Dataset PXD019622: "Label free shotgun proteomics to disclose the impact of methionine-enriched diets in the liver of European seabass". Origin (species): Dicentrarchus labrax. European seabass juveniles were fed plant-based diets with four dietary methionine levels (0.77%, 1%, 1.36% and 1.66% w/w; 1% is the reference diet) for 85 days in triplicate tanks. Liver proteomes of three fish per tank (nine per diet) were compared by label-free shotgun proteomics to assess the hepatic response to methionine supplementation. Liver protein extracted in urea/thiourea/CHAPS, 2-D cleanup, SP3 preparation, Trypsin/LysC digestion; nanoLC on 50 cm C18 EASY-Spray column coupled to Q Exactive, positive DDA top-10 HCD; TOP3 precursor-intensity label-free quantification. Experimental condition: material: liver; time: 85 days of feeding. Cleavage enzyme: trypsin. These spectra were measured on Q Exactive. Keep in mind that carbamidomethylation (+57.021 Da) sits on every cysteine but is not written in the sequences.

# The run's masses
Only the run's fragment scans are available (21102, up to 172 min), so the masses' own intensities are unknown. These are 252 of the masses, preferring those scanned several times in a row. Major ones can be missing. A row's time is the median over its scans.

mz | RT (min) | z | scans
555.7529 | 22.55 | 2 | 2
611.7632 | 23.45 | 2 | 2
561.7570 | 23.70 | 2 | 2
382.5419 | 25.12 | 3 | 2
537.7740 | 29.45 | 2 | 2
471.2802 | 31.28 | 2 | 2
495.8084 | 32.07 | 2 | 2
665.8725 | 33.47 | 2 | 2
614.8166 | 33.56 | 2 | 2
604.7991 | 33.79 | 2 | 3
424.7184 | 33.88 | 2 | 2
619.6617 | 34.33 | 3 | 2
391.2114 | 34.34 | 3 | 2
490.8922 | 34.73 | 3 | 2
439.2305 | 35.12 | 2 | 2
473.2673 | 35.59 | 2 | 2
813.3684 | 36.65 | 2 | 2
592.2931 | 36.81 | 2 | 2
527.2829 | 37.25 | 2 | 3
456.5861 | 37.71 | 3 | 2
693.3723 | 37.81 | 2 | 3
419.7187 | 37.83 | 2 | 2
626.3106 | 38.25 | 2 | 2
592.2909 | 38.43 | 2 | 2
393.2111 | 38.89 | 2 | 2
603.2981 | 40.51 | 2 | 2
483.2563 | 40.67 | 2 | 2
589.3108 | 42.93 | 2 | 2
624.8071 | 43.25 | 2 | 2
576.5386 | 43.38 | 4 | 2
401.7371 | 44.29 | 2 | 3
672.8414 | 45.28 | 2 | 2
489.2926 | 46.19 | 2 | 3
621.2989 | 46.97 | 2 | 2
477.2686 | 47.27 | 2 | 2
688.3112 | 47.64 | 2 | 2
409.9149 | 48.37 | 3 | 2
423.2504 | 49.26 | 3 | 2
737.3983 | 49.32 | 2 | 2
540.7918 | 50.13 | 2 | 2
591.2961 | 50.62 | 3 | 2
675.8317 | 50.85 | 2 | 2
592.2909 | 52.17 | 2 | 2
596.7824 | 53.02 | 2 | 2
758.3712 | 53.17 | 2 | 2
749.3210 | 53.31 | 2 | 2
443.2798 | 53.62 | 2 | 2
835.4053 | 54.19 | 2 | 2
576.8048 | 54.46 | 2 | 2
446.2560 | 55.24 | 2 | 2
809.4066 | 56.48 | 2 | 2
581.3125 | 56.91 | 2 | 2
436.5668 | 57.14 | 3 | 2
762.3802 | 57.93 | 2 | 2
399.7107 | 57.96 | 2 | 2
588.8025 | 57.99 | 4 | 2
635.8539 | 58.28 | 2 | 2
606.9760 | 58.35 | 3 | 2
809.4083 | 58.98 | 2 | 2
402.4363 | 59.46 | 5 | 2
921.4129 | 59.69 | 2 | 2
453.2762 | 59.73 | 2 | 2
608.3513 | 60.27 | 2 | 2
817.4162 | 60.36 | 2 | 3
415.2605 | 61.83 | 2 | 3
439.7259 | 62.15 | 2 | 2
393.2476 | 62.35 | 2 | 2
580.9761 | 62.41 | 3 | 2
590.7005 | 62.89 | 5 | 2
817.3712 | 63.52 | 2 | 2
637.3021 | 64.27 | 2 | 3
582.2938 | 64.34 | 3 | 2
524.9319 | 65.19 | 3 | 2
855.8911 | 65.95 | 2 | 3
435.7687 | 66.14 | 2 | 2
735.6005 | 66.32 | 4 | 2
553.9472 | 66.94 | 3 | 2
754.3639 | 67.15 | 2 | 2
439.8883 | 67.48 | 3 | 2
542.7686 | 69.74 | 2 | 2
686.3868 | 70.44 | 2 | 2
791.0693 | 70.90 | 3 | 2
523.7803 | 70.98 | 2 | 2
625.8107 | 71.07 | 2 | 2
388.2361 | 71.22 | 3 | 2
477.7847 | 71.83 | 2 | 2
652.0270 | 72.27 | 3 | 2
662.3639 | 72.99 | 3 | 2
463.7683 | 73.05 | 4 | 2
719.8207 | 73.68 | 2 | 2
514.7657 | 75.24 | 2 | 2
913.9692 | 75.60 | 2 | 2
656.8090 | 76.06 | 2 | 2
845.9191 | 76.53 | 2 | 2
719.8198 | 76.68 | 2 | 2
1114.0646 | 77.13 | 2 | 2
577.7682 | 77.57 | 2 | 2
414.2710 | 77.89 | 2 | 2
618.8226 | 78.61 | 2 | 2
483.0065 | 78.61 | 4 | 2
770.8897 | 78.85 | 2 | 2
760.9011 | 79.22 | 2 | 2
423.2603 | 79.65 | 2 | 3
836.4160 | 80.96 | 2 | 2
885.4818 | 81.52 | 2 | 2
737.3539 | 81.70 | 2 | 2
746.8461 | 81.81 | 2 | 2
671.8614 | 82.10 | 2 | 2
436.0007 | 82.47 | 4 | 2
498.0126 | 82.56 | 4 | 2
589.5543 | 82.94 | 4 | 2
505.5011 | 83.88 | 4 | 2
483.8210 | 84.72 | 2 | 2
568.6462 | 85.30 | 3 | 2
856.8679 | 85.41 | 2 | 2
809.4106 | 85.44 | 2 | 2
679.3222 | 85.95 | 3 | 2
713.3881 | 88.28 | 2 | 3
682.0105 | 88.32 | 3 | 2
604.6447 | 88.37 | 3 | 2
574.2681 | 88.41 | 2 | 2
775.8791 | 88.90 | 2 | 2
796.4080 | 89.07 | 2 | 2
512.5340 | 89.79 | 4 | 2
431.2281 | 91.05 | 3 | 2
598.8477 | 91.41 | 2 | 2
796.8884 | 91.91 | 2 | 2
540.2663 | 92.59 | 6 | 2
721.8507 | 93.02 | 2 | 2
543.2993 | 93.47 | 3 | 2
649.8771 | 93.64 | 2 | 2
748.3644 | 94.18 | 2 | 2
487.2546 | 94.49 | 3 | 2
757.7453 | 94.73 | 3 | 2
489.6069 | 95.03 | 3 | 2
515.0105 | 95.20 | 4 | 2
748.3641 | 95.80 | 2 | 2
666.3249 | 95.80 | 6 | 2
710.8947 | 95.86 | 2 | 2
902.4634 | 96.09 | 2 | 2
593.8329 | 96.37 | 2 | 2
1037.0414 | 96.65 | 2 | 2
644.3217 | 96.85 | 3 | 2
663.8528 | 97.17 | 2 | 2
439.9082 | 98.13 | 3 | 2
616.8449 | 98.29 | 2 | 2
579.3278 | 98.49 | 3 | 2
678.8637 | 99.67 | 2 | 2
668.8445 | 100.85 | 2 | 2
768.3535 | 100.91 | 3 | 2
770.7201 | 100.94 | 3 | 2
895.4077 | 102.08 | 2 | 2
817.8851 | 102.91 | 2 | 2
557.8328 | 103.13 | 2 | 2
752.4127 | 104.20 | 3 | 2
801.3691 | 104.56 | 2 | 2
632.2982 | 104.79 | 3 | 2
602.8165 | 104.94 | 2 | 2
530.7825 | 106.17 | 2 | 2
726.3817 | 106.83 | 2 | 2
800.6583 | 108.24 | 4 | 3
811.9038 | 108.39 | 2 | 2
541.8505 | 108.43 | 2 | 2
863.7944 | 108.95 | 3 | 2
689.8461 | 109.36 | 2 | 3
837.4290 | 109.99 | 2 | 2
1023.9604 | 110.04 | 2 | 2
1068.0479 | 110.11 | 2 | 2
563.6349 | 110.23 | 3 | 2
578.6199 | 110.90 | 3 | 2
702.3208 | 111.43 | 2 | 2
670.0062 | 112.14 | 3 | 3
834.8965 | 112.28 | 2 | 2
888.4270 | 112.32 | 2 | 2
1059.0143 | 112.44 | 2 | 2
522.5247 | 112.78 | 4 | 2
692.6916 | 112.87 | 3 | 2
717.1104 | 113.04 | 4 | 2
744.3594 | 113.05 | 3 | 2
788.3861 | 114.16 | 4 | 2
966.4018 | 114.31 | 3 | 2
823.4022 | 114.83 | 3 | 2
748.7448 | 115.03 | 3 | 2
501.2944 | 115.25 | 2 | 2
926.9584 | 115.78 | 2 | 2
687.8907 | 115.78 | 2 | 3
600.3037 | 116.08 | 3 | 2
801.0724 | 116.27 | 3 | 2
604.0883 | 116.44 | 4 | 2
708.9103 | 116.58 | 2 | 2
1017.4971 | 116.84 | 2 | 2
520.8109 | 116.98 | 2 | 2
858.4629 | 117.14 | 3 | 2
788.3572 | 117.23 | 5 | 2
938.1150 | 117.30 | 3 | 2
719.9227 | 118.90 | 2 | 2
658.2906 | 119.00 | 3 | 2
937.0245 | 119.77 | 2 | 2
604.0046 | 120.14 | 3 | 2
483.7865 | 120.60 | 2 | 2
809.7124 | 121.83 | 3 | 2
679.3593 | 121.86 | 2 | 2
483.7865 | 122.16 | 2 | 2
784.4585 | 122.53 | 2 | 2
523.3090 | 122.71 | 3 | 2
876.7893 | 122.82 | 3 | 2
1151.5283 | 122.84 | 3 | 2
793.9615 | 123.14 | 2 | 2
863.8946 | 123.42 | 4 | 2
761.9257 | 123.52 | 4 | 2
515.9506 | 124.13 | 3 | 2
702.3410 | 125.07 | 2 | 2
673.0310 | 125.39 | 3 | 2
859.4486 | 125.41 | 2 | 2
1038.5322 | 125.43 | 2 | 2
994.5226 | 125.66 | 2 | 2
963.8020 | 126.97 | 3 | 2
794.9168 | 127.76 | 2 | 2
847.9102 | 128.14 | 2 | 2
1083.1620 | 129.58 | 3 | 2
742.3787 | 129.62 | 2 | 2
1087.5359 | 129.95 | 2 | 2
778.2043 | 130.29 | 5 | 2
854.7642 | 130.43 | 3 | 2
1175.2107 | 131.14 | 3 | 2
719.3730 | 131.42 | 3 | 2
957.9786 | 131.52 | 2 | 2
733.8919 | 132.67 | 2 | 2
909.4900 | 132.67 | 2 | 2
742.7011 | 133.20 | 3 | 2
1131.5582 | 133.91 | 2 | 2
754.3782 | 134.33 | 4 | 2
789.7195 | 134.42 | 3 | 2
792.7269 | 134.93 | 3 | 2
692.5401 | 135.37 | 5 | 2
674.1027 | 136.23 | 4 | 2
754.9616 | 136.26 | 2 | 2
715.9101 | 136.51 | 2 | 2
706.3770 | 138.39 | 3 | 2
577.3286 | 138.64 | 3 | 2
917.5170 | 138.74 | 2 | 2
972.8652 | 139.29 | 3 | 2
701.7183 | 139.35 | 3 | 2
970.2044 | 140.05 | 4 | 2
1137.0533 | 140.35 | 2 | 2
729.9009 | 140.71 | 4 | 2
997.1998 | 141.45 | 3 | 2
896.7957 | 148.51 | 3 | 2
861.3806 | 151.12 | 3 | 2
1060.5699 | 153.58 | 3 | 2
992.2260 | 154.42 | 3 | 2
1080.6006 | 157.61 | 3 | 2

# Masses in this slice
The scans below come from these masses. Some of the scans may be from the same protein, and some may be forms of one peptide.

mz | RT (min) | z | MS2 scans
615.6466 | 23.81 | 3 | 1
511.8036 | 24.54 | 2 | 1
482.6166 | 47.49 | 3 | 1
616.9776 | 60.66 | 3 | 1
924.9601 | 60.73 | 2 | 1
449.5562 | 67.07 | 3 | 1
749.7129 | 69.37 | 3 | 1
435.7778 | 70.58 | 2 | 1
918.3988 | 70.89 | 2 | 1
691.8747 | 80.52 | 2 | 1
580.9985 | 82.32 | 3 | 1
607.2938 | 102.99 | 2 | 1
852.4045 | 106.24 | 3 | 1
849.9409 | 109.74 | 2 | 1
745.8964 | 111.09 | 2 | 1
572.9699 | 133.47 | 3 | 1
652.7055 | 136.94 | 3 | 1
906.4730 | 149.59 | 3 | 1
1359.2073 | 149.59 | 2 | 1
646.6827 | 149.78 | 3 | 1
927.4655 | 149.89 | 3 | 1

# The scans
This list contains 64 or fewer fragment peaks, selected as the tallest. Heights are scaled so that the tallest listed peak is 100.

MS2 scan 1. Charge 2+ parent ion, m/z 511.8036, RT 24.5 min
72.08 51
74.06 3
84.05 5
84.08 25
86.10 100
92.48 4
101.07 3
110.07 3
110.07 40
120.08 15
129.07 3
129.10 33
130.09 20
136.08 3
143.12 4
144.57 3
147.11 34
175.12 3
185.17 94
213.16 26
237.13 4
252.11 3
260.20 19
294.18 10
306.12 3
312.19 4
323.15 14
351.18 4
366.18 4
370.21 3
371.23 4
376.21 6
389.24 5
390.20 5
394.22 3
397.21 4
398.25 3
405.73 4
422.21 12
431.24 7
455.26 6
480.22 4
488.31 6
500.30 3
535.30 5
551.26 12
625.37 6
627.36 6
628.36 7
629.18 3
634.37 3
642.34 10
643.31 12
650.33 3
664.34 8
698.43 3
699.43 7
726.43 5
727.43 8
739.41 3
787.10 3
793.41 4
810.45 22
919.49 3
Candidates:
1) LVANHVELK [firm, 99%]
From: Dolichyl-diphosphooligosaccharide--protein glycosyltransferase subunit 2 (rpn2, A0A8C4FDG4)
Peak identities: Imm-L/I (86.10); a(2) (185.17); Imm-V (72.08); Imm-H (110.07); y(1) (147.11); y(1)-H2O (129.10); b(2) (213.16); Imm-K-NH3 (84.08); y(7) (810.45); y(1)-NH3 (130.09); y(2) (260.20); int(ANH) (323.15); int(VANH) (422.21); y(4) (488.31); y(8)(2+) (455.26); y(5) (625.37); Imm-E-H2O (84.05); y(3) (389.24); b(5) (535.30); y(7)(2+) (405.73); int(NHVE) (480.22); int(NHV) (351.18); int(HV) (237.13); y(3)-H2O (371.23); y(7)-NH3(2+) (397.21); int(HVE) (366.18); y(6) (739.41); int(NH) (252.11); b(6) (634.37); y(6)(2+) (370.21)

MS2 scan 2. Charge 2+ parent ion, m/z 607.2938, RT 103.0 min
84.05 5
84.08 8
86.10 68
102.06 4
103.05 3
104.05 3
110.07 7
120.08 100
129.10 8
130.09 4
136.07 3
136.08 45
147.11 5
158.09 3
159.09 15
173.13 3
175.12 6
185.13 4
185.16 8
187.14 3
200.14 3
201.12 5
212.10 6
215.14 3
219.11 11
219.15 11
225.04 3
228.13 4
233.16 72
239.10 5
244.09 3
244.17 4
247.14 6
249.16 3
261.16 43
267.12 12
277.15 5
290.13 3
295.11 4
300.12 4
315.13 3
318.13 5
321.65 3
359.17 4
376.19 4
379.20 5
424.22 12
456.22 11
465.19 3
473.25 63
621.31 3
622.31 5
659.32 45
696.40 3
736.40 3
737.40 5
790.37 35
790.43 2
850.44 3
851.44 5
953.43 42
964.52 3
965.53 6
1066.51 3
Candidates:
1) FLYMWPNSR [firm, 99%]
From: Methylcrotonoyl-CoA carboxylase beta chain, mitochondrial (mccc2, A0A8C4H512)
Peak identities: Imm-F (120.08); a(2) (233.16); Imm-L/I (86.10); y(4) (473.25); y(5) (659.32); Imm-Y (136.08); b(2) (261.16); y(7) (953.43); y(6) (790.37); Imm-W (159.09); b(3) (424.22); int(YM-CO) (267.12); y(4)-NH3 (456.22); y(1) (175.12); int(PN) (212.10); int(LY) (277.15); int(MW) (318.13); int(YM) (295.11); y(3)-NH3 (359.17); y(3) (376.19); y(8) (1066.51); int(LY-CO) (249.16); Imm-M (104.05); y(5)-NH3(2+) (321.65); y(1)-NH3 (158.09); int(MW-CO) (290.13)

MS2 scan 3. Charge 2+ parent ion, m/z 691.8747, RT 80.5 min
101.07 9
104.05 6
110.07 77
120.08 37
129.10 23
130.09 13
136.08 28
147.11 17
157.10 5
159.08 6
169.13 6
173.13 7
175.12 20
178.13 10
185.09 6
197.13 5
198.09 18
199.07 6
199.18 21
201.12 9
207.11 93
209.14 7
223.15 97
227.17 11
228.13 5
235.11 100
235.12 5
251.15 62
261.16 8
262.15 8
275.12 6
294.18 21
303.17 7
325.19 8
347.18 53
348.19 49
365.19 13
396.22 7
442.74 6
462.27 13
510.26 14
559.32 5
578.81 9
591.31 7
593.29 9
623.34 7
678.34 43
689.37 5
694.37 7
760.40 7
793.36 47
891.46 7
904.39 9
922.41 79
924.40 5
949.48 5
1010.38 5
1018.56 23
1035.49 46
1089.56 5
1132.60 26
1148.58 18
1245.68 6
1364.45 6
Candidates:
1) HINPVQALSEFK [firm, 99%]
From: Catenin alpha-1 (A0A8C4HTJ5)
Peak identities: a(2) (223.15); Imm-H (110.07); b(2) (251.15); b(3)-H2O (347.18); Imm-F (120.08); y(10) (1132.60); y(1)-H2O (129.10); y(9) (1018.56); y(2) (294.18); y(1) (147.11); y(4) (510.26); y(1)-NH3 (130.09); b(3) (365.19); Imm-Q (101.07); int(INP) (325.19); b(7) (760.40); int(PVQA) (396.22); y(5) (623.34); y(6) (694.37); y(11) (1245.68); b(10) (1089.56); b(6) (689.37)

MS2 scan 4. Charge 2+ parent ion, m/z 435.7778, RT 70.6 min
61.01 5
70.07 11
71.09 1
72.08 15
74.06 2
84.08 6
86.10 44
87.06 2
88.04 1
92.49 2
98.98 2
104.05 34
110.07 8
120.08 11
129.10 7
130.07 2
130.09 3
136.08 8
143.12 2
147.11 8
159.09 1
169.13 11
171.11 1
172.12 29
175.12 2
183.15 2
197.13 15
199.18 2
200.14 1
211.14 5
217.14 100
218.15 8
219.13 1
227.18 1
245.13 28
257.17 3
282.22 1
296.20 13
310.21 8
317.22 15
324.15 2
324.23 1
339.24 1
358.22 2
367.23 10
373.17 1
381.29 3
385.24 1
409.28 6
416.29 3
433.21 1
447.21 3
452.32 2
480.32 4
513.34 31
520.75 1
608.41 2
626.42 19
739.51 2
Candidates:
1) MILPVVAK [firm, 99%]
From: RPE-retinal G protein-coupled receptor (A0A8C4I909)
Peak identities: a(2) (217.14); Imm-L/I (86.10); Imm-M (104.05); y(5) (513.34); b(2) (245.13); y(6) (626.42); Imm-V (72.08); y(3) (317.22); int(PV) (197.13); int(PVV) (296.20); Imm-P (70.07); int(PV-CO) (169.13); int(PVVA) (367.23); y(2) (218.15); int(LPV) (310.21); y(1) (147.11); y(1)-H2O (129.10); Imm-K-NH3 (84.08); int(LPVV) (409.28); int(LP) (211.14); y(4) (416.29); y(5)(2+) (257.17); y(1)-NH3 (130.09); y(7) (739.51); int(VA-CO) (143.12); int(IL-CO) (199.18); int(LP-CO) (183.15); b(3) (358.22); y(2)-H2O (200.14); int(ILP) (324.23); int(IL) (227.18); int(VA) (171.11)

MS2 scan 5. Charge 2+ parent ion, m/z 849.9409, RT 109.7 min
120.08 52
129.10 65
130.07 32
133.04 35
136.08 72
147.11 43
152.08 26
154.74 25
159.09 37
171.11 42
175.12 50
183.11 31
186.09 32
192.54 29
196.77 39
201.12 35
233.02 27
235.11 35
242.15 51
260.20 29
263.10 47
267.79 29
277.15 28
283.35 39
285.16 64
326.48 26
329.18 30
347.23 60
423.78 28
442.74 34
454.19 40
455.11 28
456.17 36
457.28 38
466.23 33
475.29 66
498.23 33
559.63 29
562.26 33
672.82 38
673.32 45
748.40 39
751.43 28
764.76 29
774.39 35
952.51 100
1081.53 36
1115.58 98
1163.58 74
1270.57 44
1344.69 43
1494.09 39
Candidates:
1) LGNADLYNSYLQSLK [firm, 99%]
From: X-ray repair cross-complementing protein 5 (xrcc5, A0A8C4HKK9)
Peak identities: y(8) (952.51); y(9) (1115.58); Imm-Y (136.08); y(4) (475.29); y(1)-H2O (129.10); b(3) (285.16); y(3) (347.23); y(1) (147.11); b(2) (171.11); b(5)-NH3 (454.19); y(4)-H2O (457.28); int(LQS) (329.18); y(2) (260.20); y(6) (751.43)

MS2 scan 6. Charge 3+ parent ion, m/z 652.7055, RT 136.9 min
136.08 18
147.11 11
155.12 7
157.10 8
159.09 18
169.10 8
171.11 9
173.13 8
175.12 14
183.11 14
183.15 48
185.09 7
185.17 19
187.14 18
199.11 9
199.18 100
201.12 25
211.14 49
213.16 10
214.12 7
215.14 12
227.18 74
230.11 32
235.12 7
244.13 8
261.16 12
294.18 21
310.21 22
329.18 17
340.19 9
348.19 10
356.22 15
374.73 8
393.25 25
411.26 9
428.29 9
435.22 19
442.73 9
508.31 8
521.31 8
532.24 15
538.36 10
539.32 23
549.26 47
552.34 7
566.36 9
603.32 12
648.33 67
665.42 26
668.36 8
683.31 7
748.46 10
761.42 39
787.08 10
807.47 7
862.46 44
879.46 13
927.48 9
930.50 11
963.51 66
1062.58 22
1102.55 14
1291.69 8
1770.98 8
Candidates:
1) LLEPLVTQVTTLVNSSNK [firm, 99%]
From: Catenin alpha-1 (A0A8C4HTJ5)
Peak identities: a(2) (199.18); b(2) (227.18); y(6) (648.33); y(9) (963.51); int(PL) (211.14); int(PL-CO) (183.15); y(5) (549.26); y(8) (862.46); y(7) (761.42); int(TQ) (230.11); b(6) (665.42); int(VT) (201.12); int(PLVTQ) (539.32); y(10) (1062.58); int(PLV) (310.21); y(4) (435.22); int(LV-CO) (185.17); int(TL-CO) (187.14); int(VTQ) (329.18); y(5)-NH3 (532.24); b(3) (356.22); int(VT-H2O) (183.11); y(2) (261.16); int(TL) (215.14); y(1) (147.11); y(3) (348.19); int(LV) (213.16); b(7)-H2O (748.46); a(5) (538.36); int(PLVT) (411.26); int(LEP) (340.19); b(5) (566.36); y(2)-NH3 (244.13); y(12) (1291.69); int(VT-CO) (173.13); int(VN) (214.12)

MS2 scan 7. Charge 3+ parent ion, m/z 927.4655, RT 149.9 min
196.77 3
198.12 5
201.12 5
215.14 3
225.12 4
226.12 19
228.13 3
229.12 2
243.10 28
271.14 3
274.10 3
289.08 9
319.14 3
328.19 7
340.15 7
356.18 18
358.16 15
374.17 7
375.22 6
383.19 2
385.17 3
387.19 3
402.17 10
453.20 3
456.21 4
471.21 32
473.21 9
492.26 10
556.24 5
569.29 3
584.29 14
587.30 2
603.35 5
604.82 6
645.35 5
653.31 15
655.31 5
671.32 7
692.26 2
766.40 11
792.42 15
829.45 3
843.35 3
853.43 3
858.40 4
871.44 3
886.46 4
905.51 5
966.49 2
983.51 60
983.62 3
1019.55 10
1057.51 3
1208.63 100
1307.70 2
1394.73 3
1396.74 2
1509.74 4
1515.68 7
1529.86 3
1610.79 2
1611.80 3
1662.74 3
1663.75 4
Candidates:
1) [Acetyl]-AELDLSLSDALTDSVPQPGPESLVER [firm, 99%]
From: Microtubule-associated protein (A0A8C4HIP6)
Peak identities: y(11) (1208.63); y(9) (983.51); b(4) (471.21); b(2) (243.10); int(PQ) (226.12); b(3) (356.18); int(ELD) (358.16); b(6)-H2O (653.31); b(5) (584.29); b(7)-H2O (766.40); y(9)(2+) (492.26); a(3) (328.19); int(ELD-H2O) (340.15); b(6) (671.32); y(11)(2+) (604.82); int(LS) (201.12); y(5) (603.35); int(PQ-CO) (198.12); y(8) (886.46); y(14) (1509.74); y(7) (829.45); int(SDA) (274.10); b(8) (871.44); b(10) (1057.51); b(4)-H2O (453.20); int(LSDA) (387.19); y(13) (1394.73); y(15) isotope (1611.80); b(8)-H2O (853.43); int(LT) (215.14); y(15) (1610.79); y(9)-NH3 (966.49); int(LD) (229.12); y(12) (1307.70)

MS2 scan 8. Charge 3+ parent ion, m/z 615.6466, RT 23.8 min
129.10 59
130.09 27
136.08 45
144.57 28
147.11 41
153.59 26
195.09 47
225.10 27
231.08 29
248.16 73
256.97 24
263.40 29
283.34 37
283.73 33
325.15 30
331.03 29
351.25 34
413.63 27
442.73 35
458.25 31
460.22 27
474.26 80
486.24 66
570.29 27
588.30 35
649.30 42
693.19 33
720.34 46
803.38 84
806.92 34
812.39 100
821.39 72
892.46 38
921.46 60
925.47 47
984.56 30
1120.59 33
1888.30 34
Candidates:
1) RASGNYATVISHNPETK [firm, 99%]
From: Large ribosomal subunit protein uL2 (rpl8, A0A8C4EQM8)
Peak identities: y(7) (812.39); b(8)-H2O (803.38); y(4) (474.26); y(2) (248.16); b(8) (821.39); b(5) (486.24); y(1)-H2O (129.10); y(8) (925.47); b(7) (720.34); Imm-Y (136.08); b(6) (649.30); y(1) (147.11); y(5) (588.30); b(11) (1120.59); a(5) (458.25); b(6)(2+) (325.15); y(1)-NH3 (130.09); int(SH) (225.10); y(5)-H2O (570.29)

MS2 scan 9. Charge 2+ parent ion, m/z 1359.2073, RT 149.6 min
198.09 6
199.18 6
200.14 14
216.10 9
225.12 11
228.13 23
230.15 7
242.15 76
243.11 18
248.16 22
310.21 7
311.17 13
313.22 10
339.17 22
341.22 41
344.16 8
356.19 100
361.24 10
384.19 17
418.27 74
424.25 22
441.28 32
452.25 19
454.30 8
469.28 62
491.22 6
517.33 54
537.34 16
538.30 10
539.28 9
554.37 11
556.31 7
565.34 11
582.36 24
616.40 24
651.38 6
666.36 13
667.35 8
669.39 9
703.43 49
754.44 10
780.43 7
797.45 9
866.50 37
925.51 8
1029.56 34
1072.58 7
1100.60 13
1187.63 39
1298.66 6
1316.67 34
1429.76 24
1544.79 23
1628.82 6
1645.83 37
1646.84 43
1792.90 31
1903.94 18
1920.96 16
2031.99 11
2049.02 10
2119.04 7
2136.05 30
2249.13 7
Candidates:
1) LQNLLSQQFTDLESAYYSVVGLTK [firm, 99%]
From: Dolichyl-diphosphooligosaccharide--protein glycosyltransferase subunit 2 (rpn2, A0A8C4FDG4)
Peak identities: b(3) (356.19); b(2) (242.15); y(4) (418.27); b(4) (469.28); y(5) (517.33); y(7) (703.43); y(15) isotope (1646.84); int(NLL) (341.22); y(11) (1187.63); y(8) (866.50); y(15) (1645.83); y(9) (1029.56); y(12) (1316.67); a(4) (441.28); y(16) (1792.90); y(19) (2136.05); y(6) (616.40); b(5) (582.36); y(13) (1429.76); y(14) (1544.79); int(NL) (228.13); y(2) (248.16); b(3)-NH3 (339.17); b(4)-NH3 (452.25); int(QN) (243.11); y(17)-NH3 (1903.94); y(17) (1920.96); int(NL-CO) (200.14); y(10) (1100.60); b(2)-NH3 (225.12); b(5)-NH3 (565.34); y(18)-NH3 (2031.99); a(5) (554.37); y(3) (361.24); y(18) (2049.02); b(6) (669.39); b(7) (797.45); int(SQ) (216.10); b(8) (925.51); int(SQQ) (344.16); y(20) (2249.13); b(9) (1072.58); b(7)-NH3 (780.43); y(2)-H2O (230.15); y(19)-NH3 (2119.04); y(12)-H2O (1298.66); int(SQQF) (491.22); int(SQ-H2O) (198.09); b(6)-H2O (651.38)

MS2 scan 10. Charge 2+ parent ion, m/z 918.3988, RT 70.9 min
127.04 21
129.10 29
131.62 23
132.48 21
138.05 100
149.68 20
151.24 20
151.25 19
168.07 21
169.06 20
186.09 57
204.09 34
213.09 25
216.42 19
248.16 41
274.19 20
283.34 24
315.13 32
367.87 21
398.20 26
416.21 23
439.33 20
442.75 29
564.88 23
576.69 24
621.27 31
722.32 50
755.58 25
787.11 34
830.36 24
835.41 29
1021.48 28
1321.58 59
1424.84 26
Candidates:
1) NAEEAGDQWLTEEDTK [firm, 99%]
From: Endoplasmic reticulum lectin (A0A8C4DPX9)
Peak identities: y(11) (1321.58); b(2) (186.09); y(6) (722.32); y(2) (248.16); b(3) (315.13); y(5) (621.27); y(7) (835.41); y(1)-H2O (129.10); y(8) (1021.48); b(2)-NH3 (169.06)

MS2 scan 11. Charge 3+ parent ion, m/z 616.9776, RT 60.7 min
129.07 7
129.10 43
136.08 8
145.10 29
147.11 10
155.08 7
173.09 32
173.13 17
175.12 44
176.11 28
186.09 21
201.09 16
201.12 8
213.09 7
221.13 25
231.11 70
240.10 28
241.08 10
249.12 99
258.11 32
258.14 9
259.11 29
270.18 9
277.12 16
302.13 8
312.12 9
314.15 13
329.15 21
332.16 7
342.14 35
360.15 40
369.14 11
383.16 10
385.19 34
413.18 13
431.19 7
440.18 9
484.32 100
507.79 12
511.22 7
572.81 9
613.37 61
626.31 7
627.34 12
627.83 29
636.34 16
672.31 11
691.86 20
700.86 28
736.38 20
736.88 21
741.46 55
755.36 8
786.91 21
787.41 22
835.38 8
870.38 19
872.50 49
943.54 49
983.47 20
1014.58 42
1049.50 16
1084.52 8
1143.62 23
Candidates:
1) EFTAEQEAAMKEPIVR [firm, 99%]
From: Methylcrotonoyl-CoA carboxylase beta chain, mitochondrial (mccc2, A0A8C4H512)
Peak identities: y(4) (484.32); a(2) (249.12); y(5) (613.37); y(6) (741.46); y(8) (943.54); y(7) (872.50); y(1) (175.12); y(9) (1014.58); b(3)-H2O (360.15); int(TA) (173.09); int(EQ) (258.11); b(2)-H2O (259.11); y(11)-NH3(2+) (627.83); int(TA-CO) (145.10); y(12)(2+) (700.86); int(EQ-H2O) (240.10); y(10) (1143.62); y(14)(2+) isotope (787.41); int(AEQ) (329.15); y(13)(2+) isotope (736.88); y(14)(2+) (786.91); y(12)-H2O(2+) (691.86); y(13)(2+) (736.38); y(11)(2+) (636.34); int(AE) (201.09); b(2) (277.12); y(9)(2+) (507.79); y(11)-H2O(2+) (627.34); int(KE) (258.14); int(TAE) (302.13); int(TA-H2O) (155.08); b(4)-H2O (431.19)

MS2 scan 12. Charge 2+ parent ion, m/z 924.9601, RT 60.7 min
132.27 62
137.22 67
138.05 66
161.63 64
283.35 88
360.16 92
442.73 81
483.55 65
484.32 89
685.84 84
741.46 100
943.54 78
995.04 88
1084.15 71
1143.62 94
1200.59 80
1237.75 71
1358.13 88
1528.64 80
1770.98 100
Same neutral mass as scan 11, at another charge and at about the same time. Shared peaks include scan 11's y(4), y(6), y(8) and y(10).
Candidates:
1) EFTAEQEAAMKEPIVR [good, 90%]
From: Methylcrotonoyl-CoA carboxylase beta chain, mitochondrial (mccc2, A0A8C4H512)
Peak identities: y(6) (741.46); y(10) (1143.62); b(3)-H2O (360.16); y(4) (484.32); y(8) (943.54)

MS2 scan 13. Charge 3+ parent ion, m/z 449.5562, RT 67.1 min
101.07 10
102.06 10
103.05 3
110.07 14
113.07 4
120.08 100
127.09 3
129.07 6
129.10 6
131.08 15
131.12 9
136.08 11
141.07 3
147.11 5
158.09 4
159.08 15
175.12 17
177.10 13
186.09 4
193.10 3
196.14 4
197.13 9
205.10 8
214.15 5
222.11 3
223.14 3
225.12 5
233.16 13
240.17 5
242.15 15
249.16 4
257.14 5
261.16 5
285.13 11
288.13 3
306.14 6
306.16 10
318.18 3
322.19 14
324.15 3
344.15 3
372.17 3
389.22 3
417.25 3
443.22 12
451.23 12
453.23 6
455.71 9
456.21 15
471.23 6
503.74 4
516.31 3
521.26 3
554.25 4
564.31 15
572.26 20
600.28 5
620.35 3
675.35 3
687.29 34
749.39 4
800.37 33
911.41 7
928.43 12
Candidates:
1) TGFLQIDEHMR [firm, 99%]
From: Protein phosphatase 1A (ppm1aa, A0A8C4GWF7)
Peak identities: Imm-F (120.08); y(5) (687.29); y(6) (800.37); y(4) (572.26); y(1) (175.12); b(2) (159.08); y(7)-NH3(2+) (456.21); a(2) (131.08); int(LQ) (242.15); Imm-H (110.07); int(FL-CO) (233.16); int(GF-CO) (177.10); y(7) (928.43); y(3) (443.22); Imm-Q (101.07); y(2) (306.16); Imm-E (102.06); y(7)-H2O(2+) (455.71); int(GF) (205.10); y(7)-NH3 (911.41); b(3) (306.14); int(LQ-CO) (214.15); int(FL) (261.16); y(4)-H2O (554.25); y(1)-NH3 (158.09); int(GFL) (318.18); y(3)(2+) (222.11); b(3)-H2O (288.13); int(FLQ) (389.22); b(2)-H2O (141.07); y(5)(2+) (344.15)

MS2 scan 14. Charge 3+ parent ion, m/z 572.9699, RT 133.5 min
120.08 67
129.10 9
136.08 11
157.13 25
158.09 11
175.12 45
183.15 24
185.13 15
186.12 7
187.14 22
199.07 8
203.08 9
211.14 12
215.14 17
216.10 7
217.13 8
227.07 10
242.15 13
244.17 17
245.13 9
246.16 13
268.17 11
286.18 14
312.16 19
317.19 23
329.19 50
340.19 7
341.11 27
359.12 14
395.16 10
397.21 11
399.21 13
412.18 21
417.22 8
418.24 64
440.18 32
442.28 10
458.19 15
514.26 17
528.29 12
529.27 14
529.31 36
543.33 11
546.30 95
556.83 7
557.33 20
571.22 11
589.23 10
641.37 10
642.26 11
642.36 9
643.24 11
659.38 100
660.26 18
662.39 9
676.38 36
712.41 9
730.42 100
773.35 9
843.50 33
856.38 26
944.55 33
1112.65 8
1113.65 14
Candidates:
1) EDNVMAITLALQTAAR [firm, 99%]
From: Dolichyl-diphosphooligosaccharide--protein glycosyltransferase subunit 2 (rpn2, A0A8C4FDG4)
Peak identities: y(6) (659.38); y(7) (730.42); y(5) (546.30); y(4) (418.24); y(1) (175.12); y(9) (944.55); y(8) (843.50); b(4)-H2O (440.18); b(3)-H2O (341.11); b(8)-H2O (856.38); int(AI-CO) (157.13); y(3) (317.19); int(IT-CO) (187.14); b(6) (660.26); int(IT) (215.14); b(4) (458.19); int(AI) (185.13); b(3) (359.12); y(5)-NH3 (529.27); int(AIT) (286.18); y(2) (246.16); int(LQ) (242.15); y(5)-H2O (528.29); b(6)-NH3 (643.24); int(AIT-H2O) (268.17); b(5)-H2O (571.22); b(6)-H2O (642.26); y(1)-NH3 (158.09); y(6)-H2O (641.37); b(2)-H2O (227.07); b(5) (589.23); y(7)-H2O (712.41); b(7) (773.35); int(MA) (203.08); y(6)-NH3 (642.36); int(MAIT) (417.22)

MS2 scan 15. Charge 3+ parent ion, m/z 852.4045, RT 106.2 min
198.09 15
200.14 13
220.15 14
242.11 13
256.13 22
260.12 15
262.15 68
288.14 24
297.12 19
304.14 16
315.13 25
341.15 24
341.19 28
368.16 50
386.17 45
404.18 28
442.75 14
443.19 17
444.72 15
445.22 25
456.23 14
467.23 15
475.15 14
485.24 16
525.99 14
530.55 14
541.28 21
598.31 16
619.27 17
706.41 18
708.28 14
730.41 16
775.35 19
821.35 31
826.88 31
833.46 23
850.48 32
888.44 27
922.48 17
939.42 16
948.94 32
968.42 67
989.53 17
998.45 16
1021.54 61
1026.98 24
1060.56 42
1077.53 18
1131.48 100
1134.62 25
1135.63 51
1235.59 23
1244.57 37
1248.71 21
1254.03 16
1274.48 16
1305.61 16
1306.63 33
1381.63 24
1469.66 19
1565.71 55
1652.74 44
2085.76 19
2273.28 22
Candidates:
1) SGSTAVGVMISPSHIYFINCGDSR [firm, 99%]
From: Protein phosphatase 1A (ppm1aa, A0A8C4GWF7)
Peak identities: y(9) (1131.48); y(2) (262.15); y(8) (968.42); y(13) (1565.71); b(5)-H2O (386.17); y(14) (1652.74); y(10) (1244.57); y(16)(2+) (948.94); y(14)(2+) (826.88); y(7) (821.35); b(5) (404.18); b(4)-H2O (315.13); y(11) (1381.63); int(GVM) (288.14); y(18)(2+) (1026.98); b(6)-H2O (485.24); int(STA) (260.12); y(6) (708.28); int(STA-H2O) (242.11)

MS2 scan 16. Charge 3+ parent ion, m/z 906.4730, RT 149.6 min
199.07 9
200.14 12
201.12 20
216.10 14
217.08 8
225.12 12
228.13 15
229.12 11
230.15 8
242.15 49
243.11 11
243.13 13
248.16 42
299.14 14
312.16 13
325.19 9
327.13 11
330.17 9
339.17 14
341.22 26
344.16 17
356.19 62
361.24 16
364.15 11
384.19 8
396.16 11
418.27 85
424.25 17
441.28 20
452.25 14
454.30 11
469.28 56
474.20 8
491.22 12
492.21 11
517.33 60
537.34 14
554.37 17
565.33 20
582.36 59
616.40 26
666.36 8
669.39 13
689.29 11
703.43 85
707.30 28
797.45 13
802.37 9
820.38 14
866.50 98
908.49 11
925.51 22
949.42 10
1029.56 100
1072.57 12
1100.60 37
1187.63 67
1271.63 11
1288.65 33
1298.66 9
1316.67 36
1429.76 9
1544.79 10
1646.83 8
The same neutral mass as scan 9, at another charge and at about the same time. Recurring here: scan 9's y(7), y(8), y(9), y(10), y(11), y(12), y(13) and y(14).
Candidates:
1) LQNLLSQQFTDLESAYYSVVGLTK [firm, 99%]
From: Dolichyl-diphosphooligosaccharide--protein glycosyltransferase subunit 2 (rpn2, A0A8C4FDG4)
Peak identities: y(9) (1029.56); y(8) (866.50); y(4) (418.27); y(7) (703.43); y(11) (1187.63); b(3) (356.19); y(5) (517.33); b(5) (582.36); b(4) (469.28); b(2) (242.15); y(2) (248.16); y(10) (1100.60); y(12) (1316.67); b(11) (1288.65); int(NLL) (341.22); y(6) (616.40); b(8) (925.51); y(4)-NH3(2+) (201.12); a(4) (441.28); b(5)-NH3 (565.33); a(5) (554.37); int(SQQ) (344.16); y(3) (361.24); int(NL) (228.13); int(SQ) (216.10); b(4)-NH3 (452.25); b(3)-NH3 (339.17); int(YY-CO) (299.14); b(7) (797.45); int(TDL-H2O) (312.16); b(6) (669.39); int(LE) (243.13); int(NL-CO) (200.14); int(SQQF) (491.22); b(9) (1072.57); b(2)-NH3 (225.12); int(QFTD) (492.21); b(8)-NH3 (908.49); int(QN) (243.11); b(11)-NH3 (1271.63); int(FTD) (364.15); int(DL) (229.12); int(YY) (327.13); y(14) (1544.79); int(TD-H2O) (199.07); y(13) (1429.76); y(12)-H2O (1298.66); int(TDL) (330.17); int(TD) (217.08); y(2)-H2O (230.15)

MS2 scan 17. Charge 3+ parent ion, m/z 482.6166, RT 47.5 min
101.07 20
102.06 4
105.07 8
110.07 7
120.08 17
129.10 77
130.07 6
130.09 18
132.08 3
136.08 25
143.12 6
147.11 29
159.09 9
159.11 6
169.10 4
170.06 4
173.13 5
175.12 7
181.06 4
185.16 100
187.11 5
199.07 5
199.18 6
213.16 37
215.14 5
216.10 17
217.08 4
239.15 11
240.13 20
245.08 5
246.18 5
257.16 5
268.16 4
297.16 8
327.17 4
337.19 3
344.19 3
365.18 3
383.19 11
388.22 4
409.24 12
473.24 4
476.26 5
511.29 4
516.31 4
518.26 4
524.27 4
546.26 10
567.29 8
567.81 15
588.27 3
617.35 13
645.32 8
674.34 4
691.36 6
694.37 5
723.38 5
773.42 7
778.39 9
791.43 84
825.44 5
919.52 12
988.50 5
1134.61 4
Candidates:
1) VLVSQKPGLDYVK [firm, 99%]
From: Histamine N-methyltransferase (LOC127366032, A0A8C4HZB9)
Peak identities: a(2) (185.16); y(7) (791.43); y(1)-H2O (129.10); b(2) (213.16); y(1) (147.11); Imm-Y (136.08); Imm-Q (101.07); y(1)-NH3 (130.09); int(SQ) (216.10); y(10)(2+) (567.81); y(11)(2+) (617.35); y(8) (919.52); y(3) (409.24); int(PGLD) (383.19); int(PGLDY) (546.26); int(PGLDYV) (645.32); y(7)-H2O (773.42); int(VS-CO) (159.11); y(2) (246.18); int(VS) (187.11); y(6) (694.37); int(QK) (257.16); int(VS-H2O) (169.10); y(10) (1134.61); y(4) (524.27); int(PGL) (268.16); int(SQK) (344.19)

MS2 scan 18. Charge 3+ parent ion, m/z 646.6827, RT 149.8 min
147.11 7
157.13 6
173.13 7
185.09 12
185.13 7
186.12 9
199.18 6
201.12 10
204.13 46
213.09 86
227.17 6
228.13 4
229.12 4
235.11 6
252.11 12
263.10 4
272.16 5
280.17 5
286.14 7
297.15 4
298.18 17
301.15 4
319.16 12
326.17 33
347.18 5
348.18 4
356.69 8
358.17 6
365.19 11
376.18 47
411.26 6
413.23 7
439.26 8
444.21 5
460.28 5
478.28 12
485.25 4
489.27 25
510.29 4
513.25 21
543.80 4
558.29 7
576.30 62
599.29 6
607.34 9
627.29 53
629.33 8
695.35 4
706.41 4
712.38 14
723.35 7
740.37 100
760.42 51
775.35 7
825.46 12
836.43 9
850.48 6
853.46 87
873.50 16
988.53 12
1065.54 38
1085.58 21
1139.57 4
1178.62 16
Candidates:
1) DFIHNLLPDILASIGDGK [firm, 99%]
From: Histamine N-methyltransferase (LOC127366032, A0A8C4HZB9)
Peak identities: b(6) (740.37); b(7) (853.46); int(PD) (213.09); y(6) (576.30); b(5) (627.29); y(8) (760.42); b(3) (376.18); y(2) (204.13); b(9) (1065.54); int(LPD) (326.17); y(5) (489.27); b(4) (513.25); y(11) (1085.58); b(10) (1178.62); y(9) (873.50); a(6) (712.38); a(7) (825.46); y(10) (988.53); int(PD-CO) (185.09); y(3) (319.16); int(IHNL) (478.28); int(HN) (252.11); int(IHN) (365.19); int(SI) (201.12); b(7)-NH3 (836.43); y(2)-H2O (186.12); y(7)-H2O (629.33); int(LLPD) (439.26); int(SI-CO) (173.13); b(6)-NH3 (723.35); int(IGD) (286.14); y(6)-H2O (558.29); y(1) (147.11); int(LA) (185.13); int(LA-CO) (157.13); a(2) (235.11); int(LL-CO) (199.18); a(5) (599.29); int(LL) (227.17); b(3)-H2O (358.17); int(LAS) (272.16); int(DI) (229.12); int(NL) (228.13); int(PDILA) (510.29); a(4) (485.25); b(2) (263.10); y(3)-H2O (301.15)

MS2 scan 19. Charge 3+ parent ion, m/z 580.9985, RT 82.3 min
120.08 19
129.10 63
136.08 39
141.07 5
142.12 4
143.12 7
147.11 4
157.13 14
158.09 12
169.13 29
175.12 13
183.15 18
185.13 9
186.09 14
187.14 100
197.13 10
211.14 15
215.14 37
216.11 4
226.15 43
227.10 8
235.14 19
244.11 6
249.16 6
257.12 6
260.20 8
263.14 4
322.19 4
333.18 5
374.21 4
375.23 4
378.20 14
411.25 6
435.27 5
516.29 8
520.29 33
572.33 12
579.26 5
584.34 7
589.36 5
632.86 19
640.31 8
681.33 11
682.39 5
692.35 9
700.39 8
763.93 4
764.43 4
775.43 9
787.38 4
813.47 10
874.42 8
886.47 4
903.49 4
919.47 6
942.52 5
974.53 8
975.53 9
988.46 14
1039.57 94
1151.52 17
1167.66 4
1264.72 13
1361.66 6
Candidates:
1) TLYVPKPEIQHLFR [firm, 99%]
From: Dolichyl-diphosphooligosaccharide--protein glycosyltransferase subunit 2 (rpn2, A0A8C4FDG4)
Peak identities: a(2) (187.14); y(8) (1039.57); int(PK) (226.15); Imm-Y (136.08); b(2) (215.14); y(8)(2+) (520.29); Imm-F (120.08); y(10)(2+) (632.86); int(YV-CO) (235.14); b(3) (378.20); y(1) (175.12); y(10) (1264.72); y(4) (572.33); y(1)-NH3 (158.09); b(2)-H2O (197.13); y(6) (813.47); y(5) (700.39); int(PE) (227.10); y(9)(2+) (584.34); y(3) (435.27); y(7) (942.52); y(11)(2+) (682.39); y(12)(2+) isotope (764.43); y(2) (322.19); y(12)(2+) (763.93); y(9) (1167.66); int(YV) (263.14)

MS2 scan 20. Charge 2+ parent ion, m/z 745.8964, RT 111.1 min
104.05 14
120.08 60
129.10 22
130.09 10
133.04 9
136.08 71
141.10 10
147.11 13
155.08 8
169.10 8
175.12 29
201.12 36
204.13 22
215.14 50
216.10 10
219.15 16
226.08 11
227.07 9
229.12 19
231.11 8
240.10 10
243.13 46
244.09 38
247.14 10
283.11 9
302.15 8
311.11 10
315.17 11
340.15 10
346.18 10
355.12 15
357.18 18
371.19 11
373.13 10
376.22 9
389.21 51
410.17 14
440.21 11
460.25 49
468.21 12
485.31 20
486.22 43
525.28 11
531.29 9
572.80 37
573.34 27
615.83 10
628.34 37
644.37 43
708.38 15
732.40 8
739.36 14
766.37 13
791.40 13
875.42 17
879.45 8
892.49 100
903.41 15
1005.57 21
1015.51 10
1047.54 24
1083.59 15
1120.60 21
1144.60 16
Candidates:
1) LEQDIFTALAGQGK [firm, 99%]
From: GDP-mannose pyrophosphorylase Aa (gmppaa, A0A8C4I1U1)
Peak identities: y(9) (892.49); Imm-F (120.08); y(4) (389.21); a(2) (215.14); y(5) (460.25); b(2) (243.13); y(7) (644.37); b(4) (486.22); int(QD) (244.09); int(DI-CO) (201.12); y(6) (573.34); y(2) (204.13); y(1)-H2O (129.10); y(10) (1005.57); y(11) (1120.60); int(DI) (229.12); int(QDI) (357.18); int(EQD-H2O) (355.12); y(1) (147.11); b(4)-H2O (468.21); y(3)-NH3 (315.17); b(3) (371.19); int(EQD) (373.13); y(1)-NH3 (130.09); int(QD-CO) (216.10); y(12)-H2O(2+) (615.83)

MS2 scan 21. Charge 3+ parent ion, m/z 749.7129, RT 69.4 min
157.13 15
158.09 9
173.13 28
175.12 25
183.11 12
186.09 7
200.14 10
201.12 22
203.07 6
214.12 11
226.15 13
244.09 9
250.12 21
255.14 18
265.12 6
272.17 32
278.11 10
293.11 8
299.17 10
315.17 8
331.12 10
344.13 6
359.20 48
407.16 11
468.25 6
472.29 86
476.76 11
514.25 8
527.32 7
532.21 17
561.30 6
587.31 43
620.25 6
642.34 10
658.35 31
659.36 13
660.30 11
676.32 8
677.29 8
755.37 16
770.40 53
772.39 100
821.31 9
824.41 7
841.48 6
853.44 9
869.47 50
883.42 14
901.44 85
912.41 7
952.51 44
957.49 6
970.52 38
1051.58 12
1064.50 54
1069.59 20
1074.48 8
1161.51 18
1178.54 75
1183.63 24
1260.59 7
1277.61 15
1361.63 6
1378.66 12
Candidates:
1) KPTLSDQVTVNYENADLSPR [firm, 99%]
From: Carboxymuconolactone decarboxylase-like domain-containing protein (si:ch211-175m2.5, A0A8C4F960)
Peak identities: y(7) (772.39); y(4) (472.29); y(8) (901.44); y(10) (1178.54); y(9) (1064.50); b(7) (770.40); b(8) (869.47); y(3) (359.20); b(9)-H2O (952.51); y(5) (587.31); b(9) (970.52); y(2) (272.17); y(6) (658.35); int(LS-CO) (173.13); y(1) (175.12); b(11) (1183.63); int(LS) (201.12); int(NY-CO) (250.12); b(10) (1069.59); y(2)-NH3 (255.14); y(10)-NH3 (1161.51); y(7)-NH3 (755.37); y(11) (1277.61); y(8)-H2O (883.42); b(2) (226.15); b(10)-H2O (1051.58); y(12) (1378.66); int(LS-H2O) (183.11); int(NYE) (407.16); int(VN) (214.12); b(9)-H2O(2+) (476.76); b(6) (642.34); int(NY) (278.11); int(SDQ) (331.12); y(1)-NH3 (158.09); int(DQ) (244.09); int(YE) (293.11); int(PTLSD) (514.25); int(TVN) (315.17); b(5) (527.32); y(11)-NH3 (1260.59); int(NA) (186.09); int(YE-CO) (265.12); a(8) (841.48); y(12)-NH3 (1361.63); int(SD) (203.07)

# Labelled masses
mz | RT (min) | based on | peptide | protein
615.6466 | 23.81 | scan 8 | RASGNYATVISHNPETK | rpl8
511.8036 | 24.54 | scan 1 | LVANHVELK | rpn2
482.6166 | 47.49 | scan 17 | VLVSQKPGLDYVK | Histamine N-methyltransferase (A0A8C4HZB9)
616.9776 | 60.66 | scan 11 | EFTAEQEAAMKEPIVR | mccc2
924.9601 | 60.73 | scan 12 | EFTAEQEAAMKEPIVR | mccc2
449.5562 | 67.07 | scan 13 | TGFLQIDEHMR | ppm1aa
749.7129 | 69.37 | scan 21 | KPTLSDQVTVNYENADLSPR | si:ch211-175m2.5
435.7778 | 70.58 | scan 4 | MILPVVAK | RPE-retinal G protein-coupled receptor (A0A8C4I909)
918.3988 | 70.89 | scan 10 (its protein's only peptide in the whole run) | NAEEAGDQWLTEEDTK | Endoplasmic reticulum lectin (A0A8C4DPX9) (rests on one peptide)
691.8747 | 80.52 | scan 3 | HINPVQALSEFK | Catenin alpha-1 (A0A8C4HTJ5)
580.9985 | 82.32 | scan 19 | TLYVPKPEIQHLFR | rpn2
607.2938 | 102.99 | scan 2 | FLYMWPNSR | mccc2
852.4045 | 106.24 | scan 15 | SGSTAVGVMISPSHIYFINCGDSR | ppm1aa
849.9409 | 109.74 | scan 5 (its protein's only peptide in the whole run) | LGNADLYNSYLQSLK | xrcc5 (rests on one peptide)
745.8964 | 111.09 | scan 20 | LEQDIFTALAGQGK | gmppaa
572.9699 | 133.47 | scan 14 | EDNVMAITLALQTAAR | rpn2
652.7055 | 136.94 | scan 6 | LLEPLVTQVTTLVNSSNK | Catenin alpha-1 (A0A8C4HTJ5)
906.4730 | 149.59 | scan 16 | LQNLLSQQFTDLESAYYSVVGLTK | rpn2
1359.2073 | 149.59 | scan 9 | LQNLLSQQFTDLESAYYSVVGLTK | rpn2
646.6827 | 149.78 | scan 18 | DFIHNLLPDILASIGDGK | Histamine N-methyltransferase (A0A8C4HZB9)
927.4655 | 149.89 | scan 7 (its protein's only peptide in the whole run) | [Acetyl]-AELDLSLSDALTDSVPQPGPESLVER | Microtubule-associated protein (A0A8C4HIP6) (rests on one peptide)

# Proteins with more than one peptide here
- Scans 1, 9, 14, 16 and 19: 4 peptides of Dolichyl-diphosphooligosaccharide--protein glycosyltransferase subunit 2 (rpn2, A0A8C4FDG4). These scans cover residues 51-74, 169-184, 365-373 and 525-538 of its 677 residues.
- Scans 2, 11 and 12: 2 peptides of Methylcrotonoyl-CoA carboxylase beta chain, mitochondrial (mccc2, A0A8C4H512). These scans cover residues 462-470 and 497-512 of its 564 residues.
- Scans 3 and 6: 2 peptides of Catenin alpha-1 (A0A8C4HTJ5). These scans cover residues 40-57 and 903-914 of its 919 residues.
- Scans 13 and 15: 2 peptides of Protein phosphatase 1A (ppm1aa, A0A8C4GWF7). These scans cover residues 104-114 and 126-149 of its 384 residues.
- Scans 17 and 18: 2 peptides of Histamine N-methyltransferase (LOC127366032, A0A8C4HZB9). These scans cover residues 34-51 and 100-112 of its 294 residues.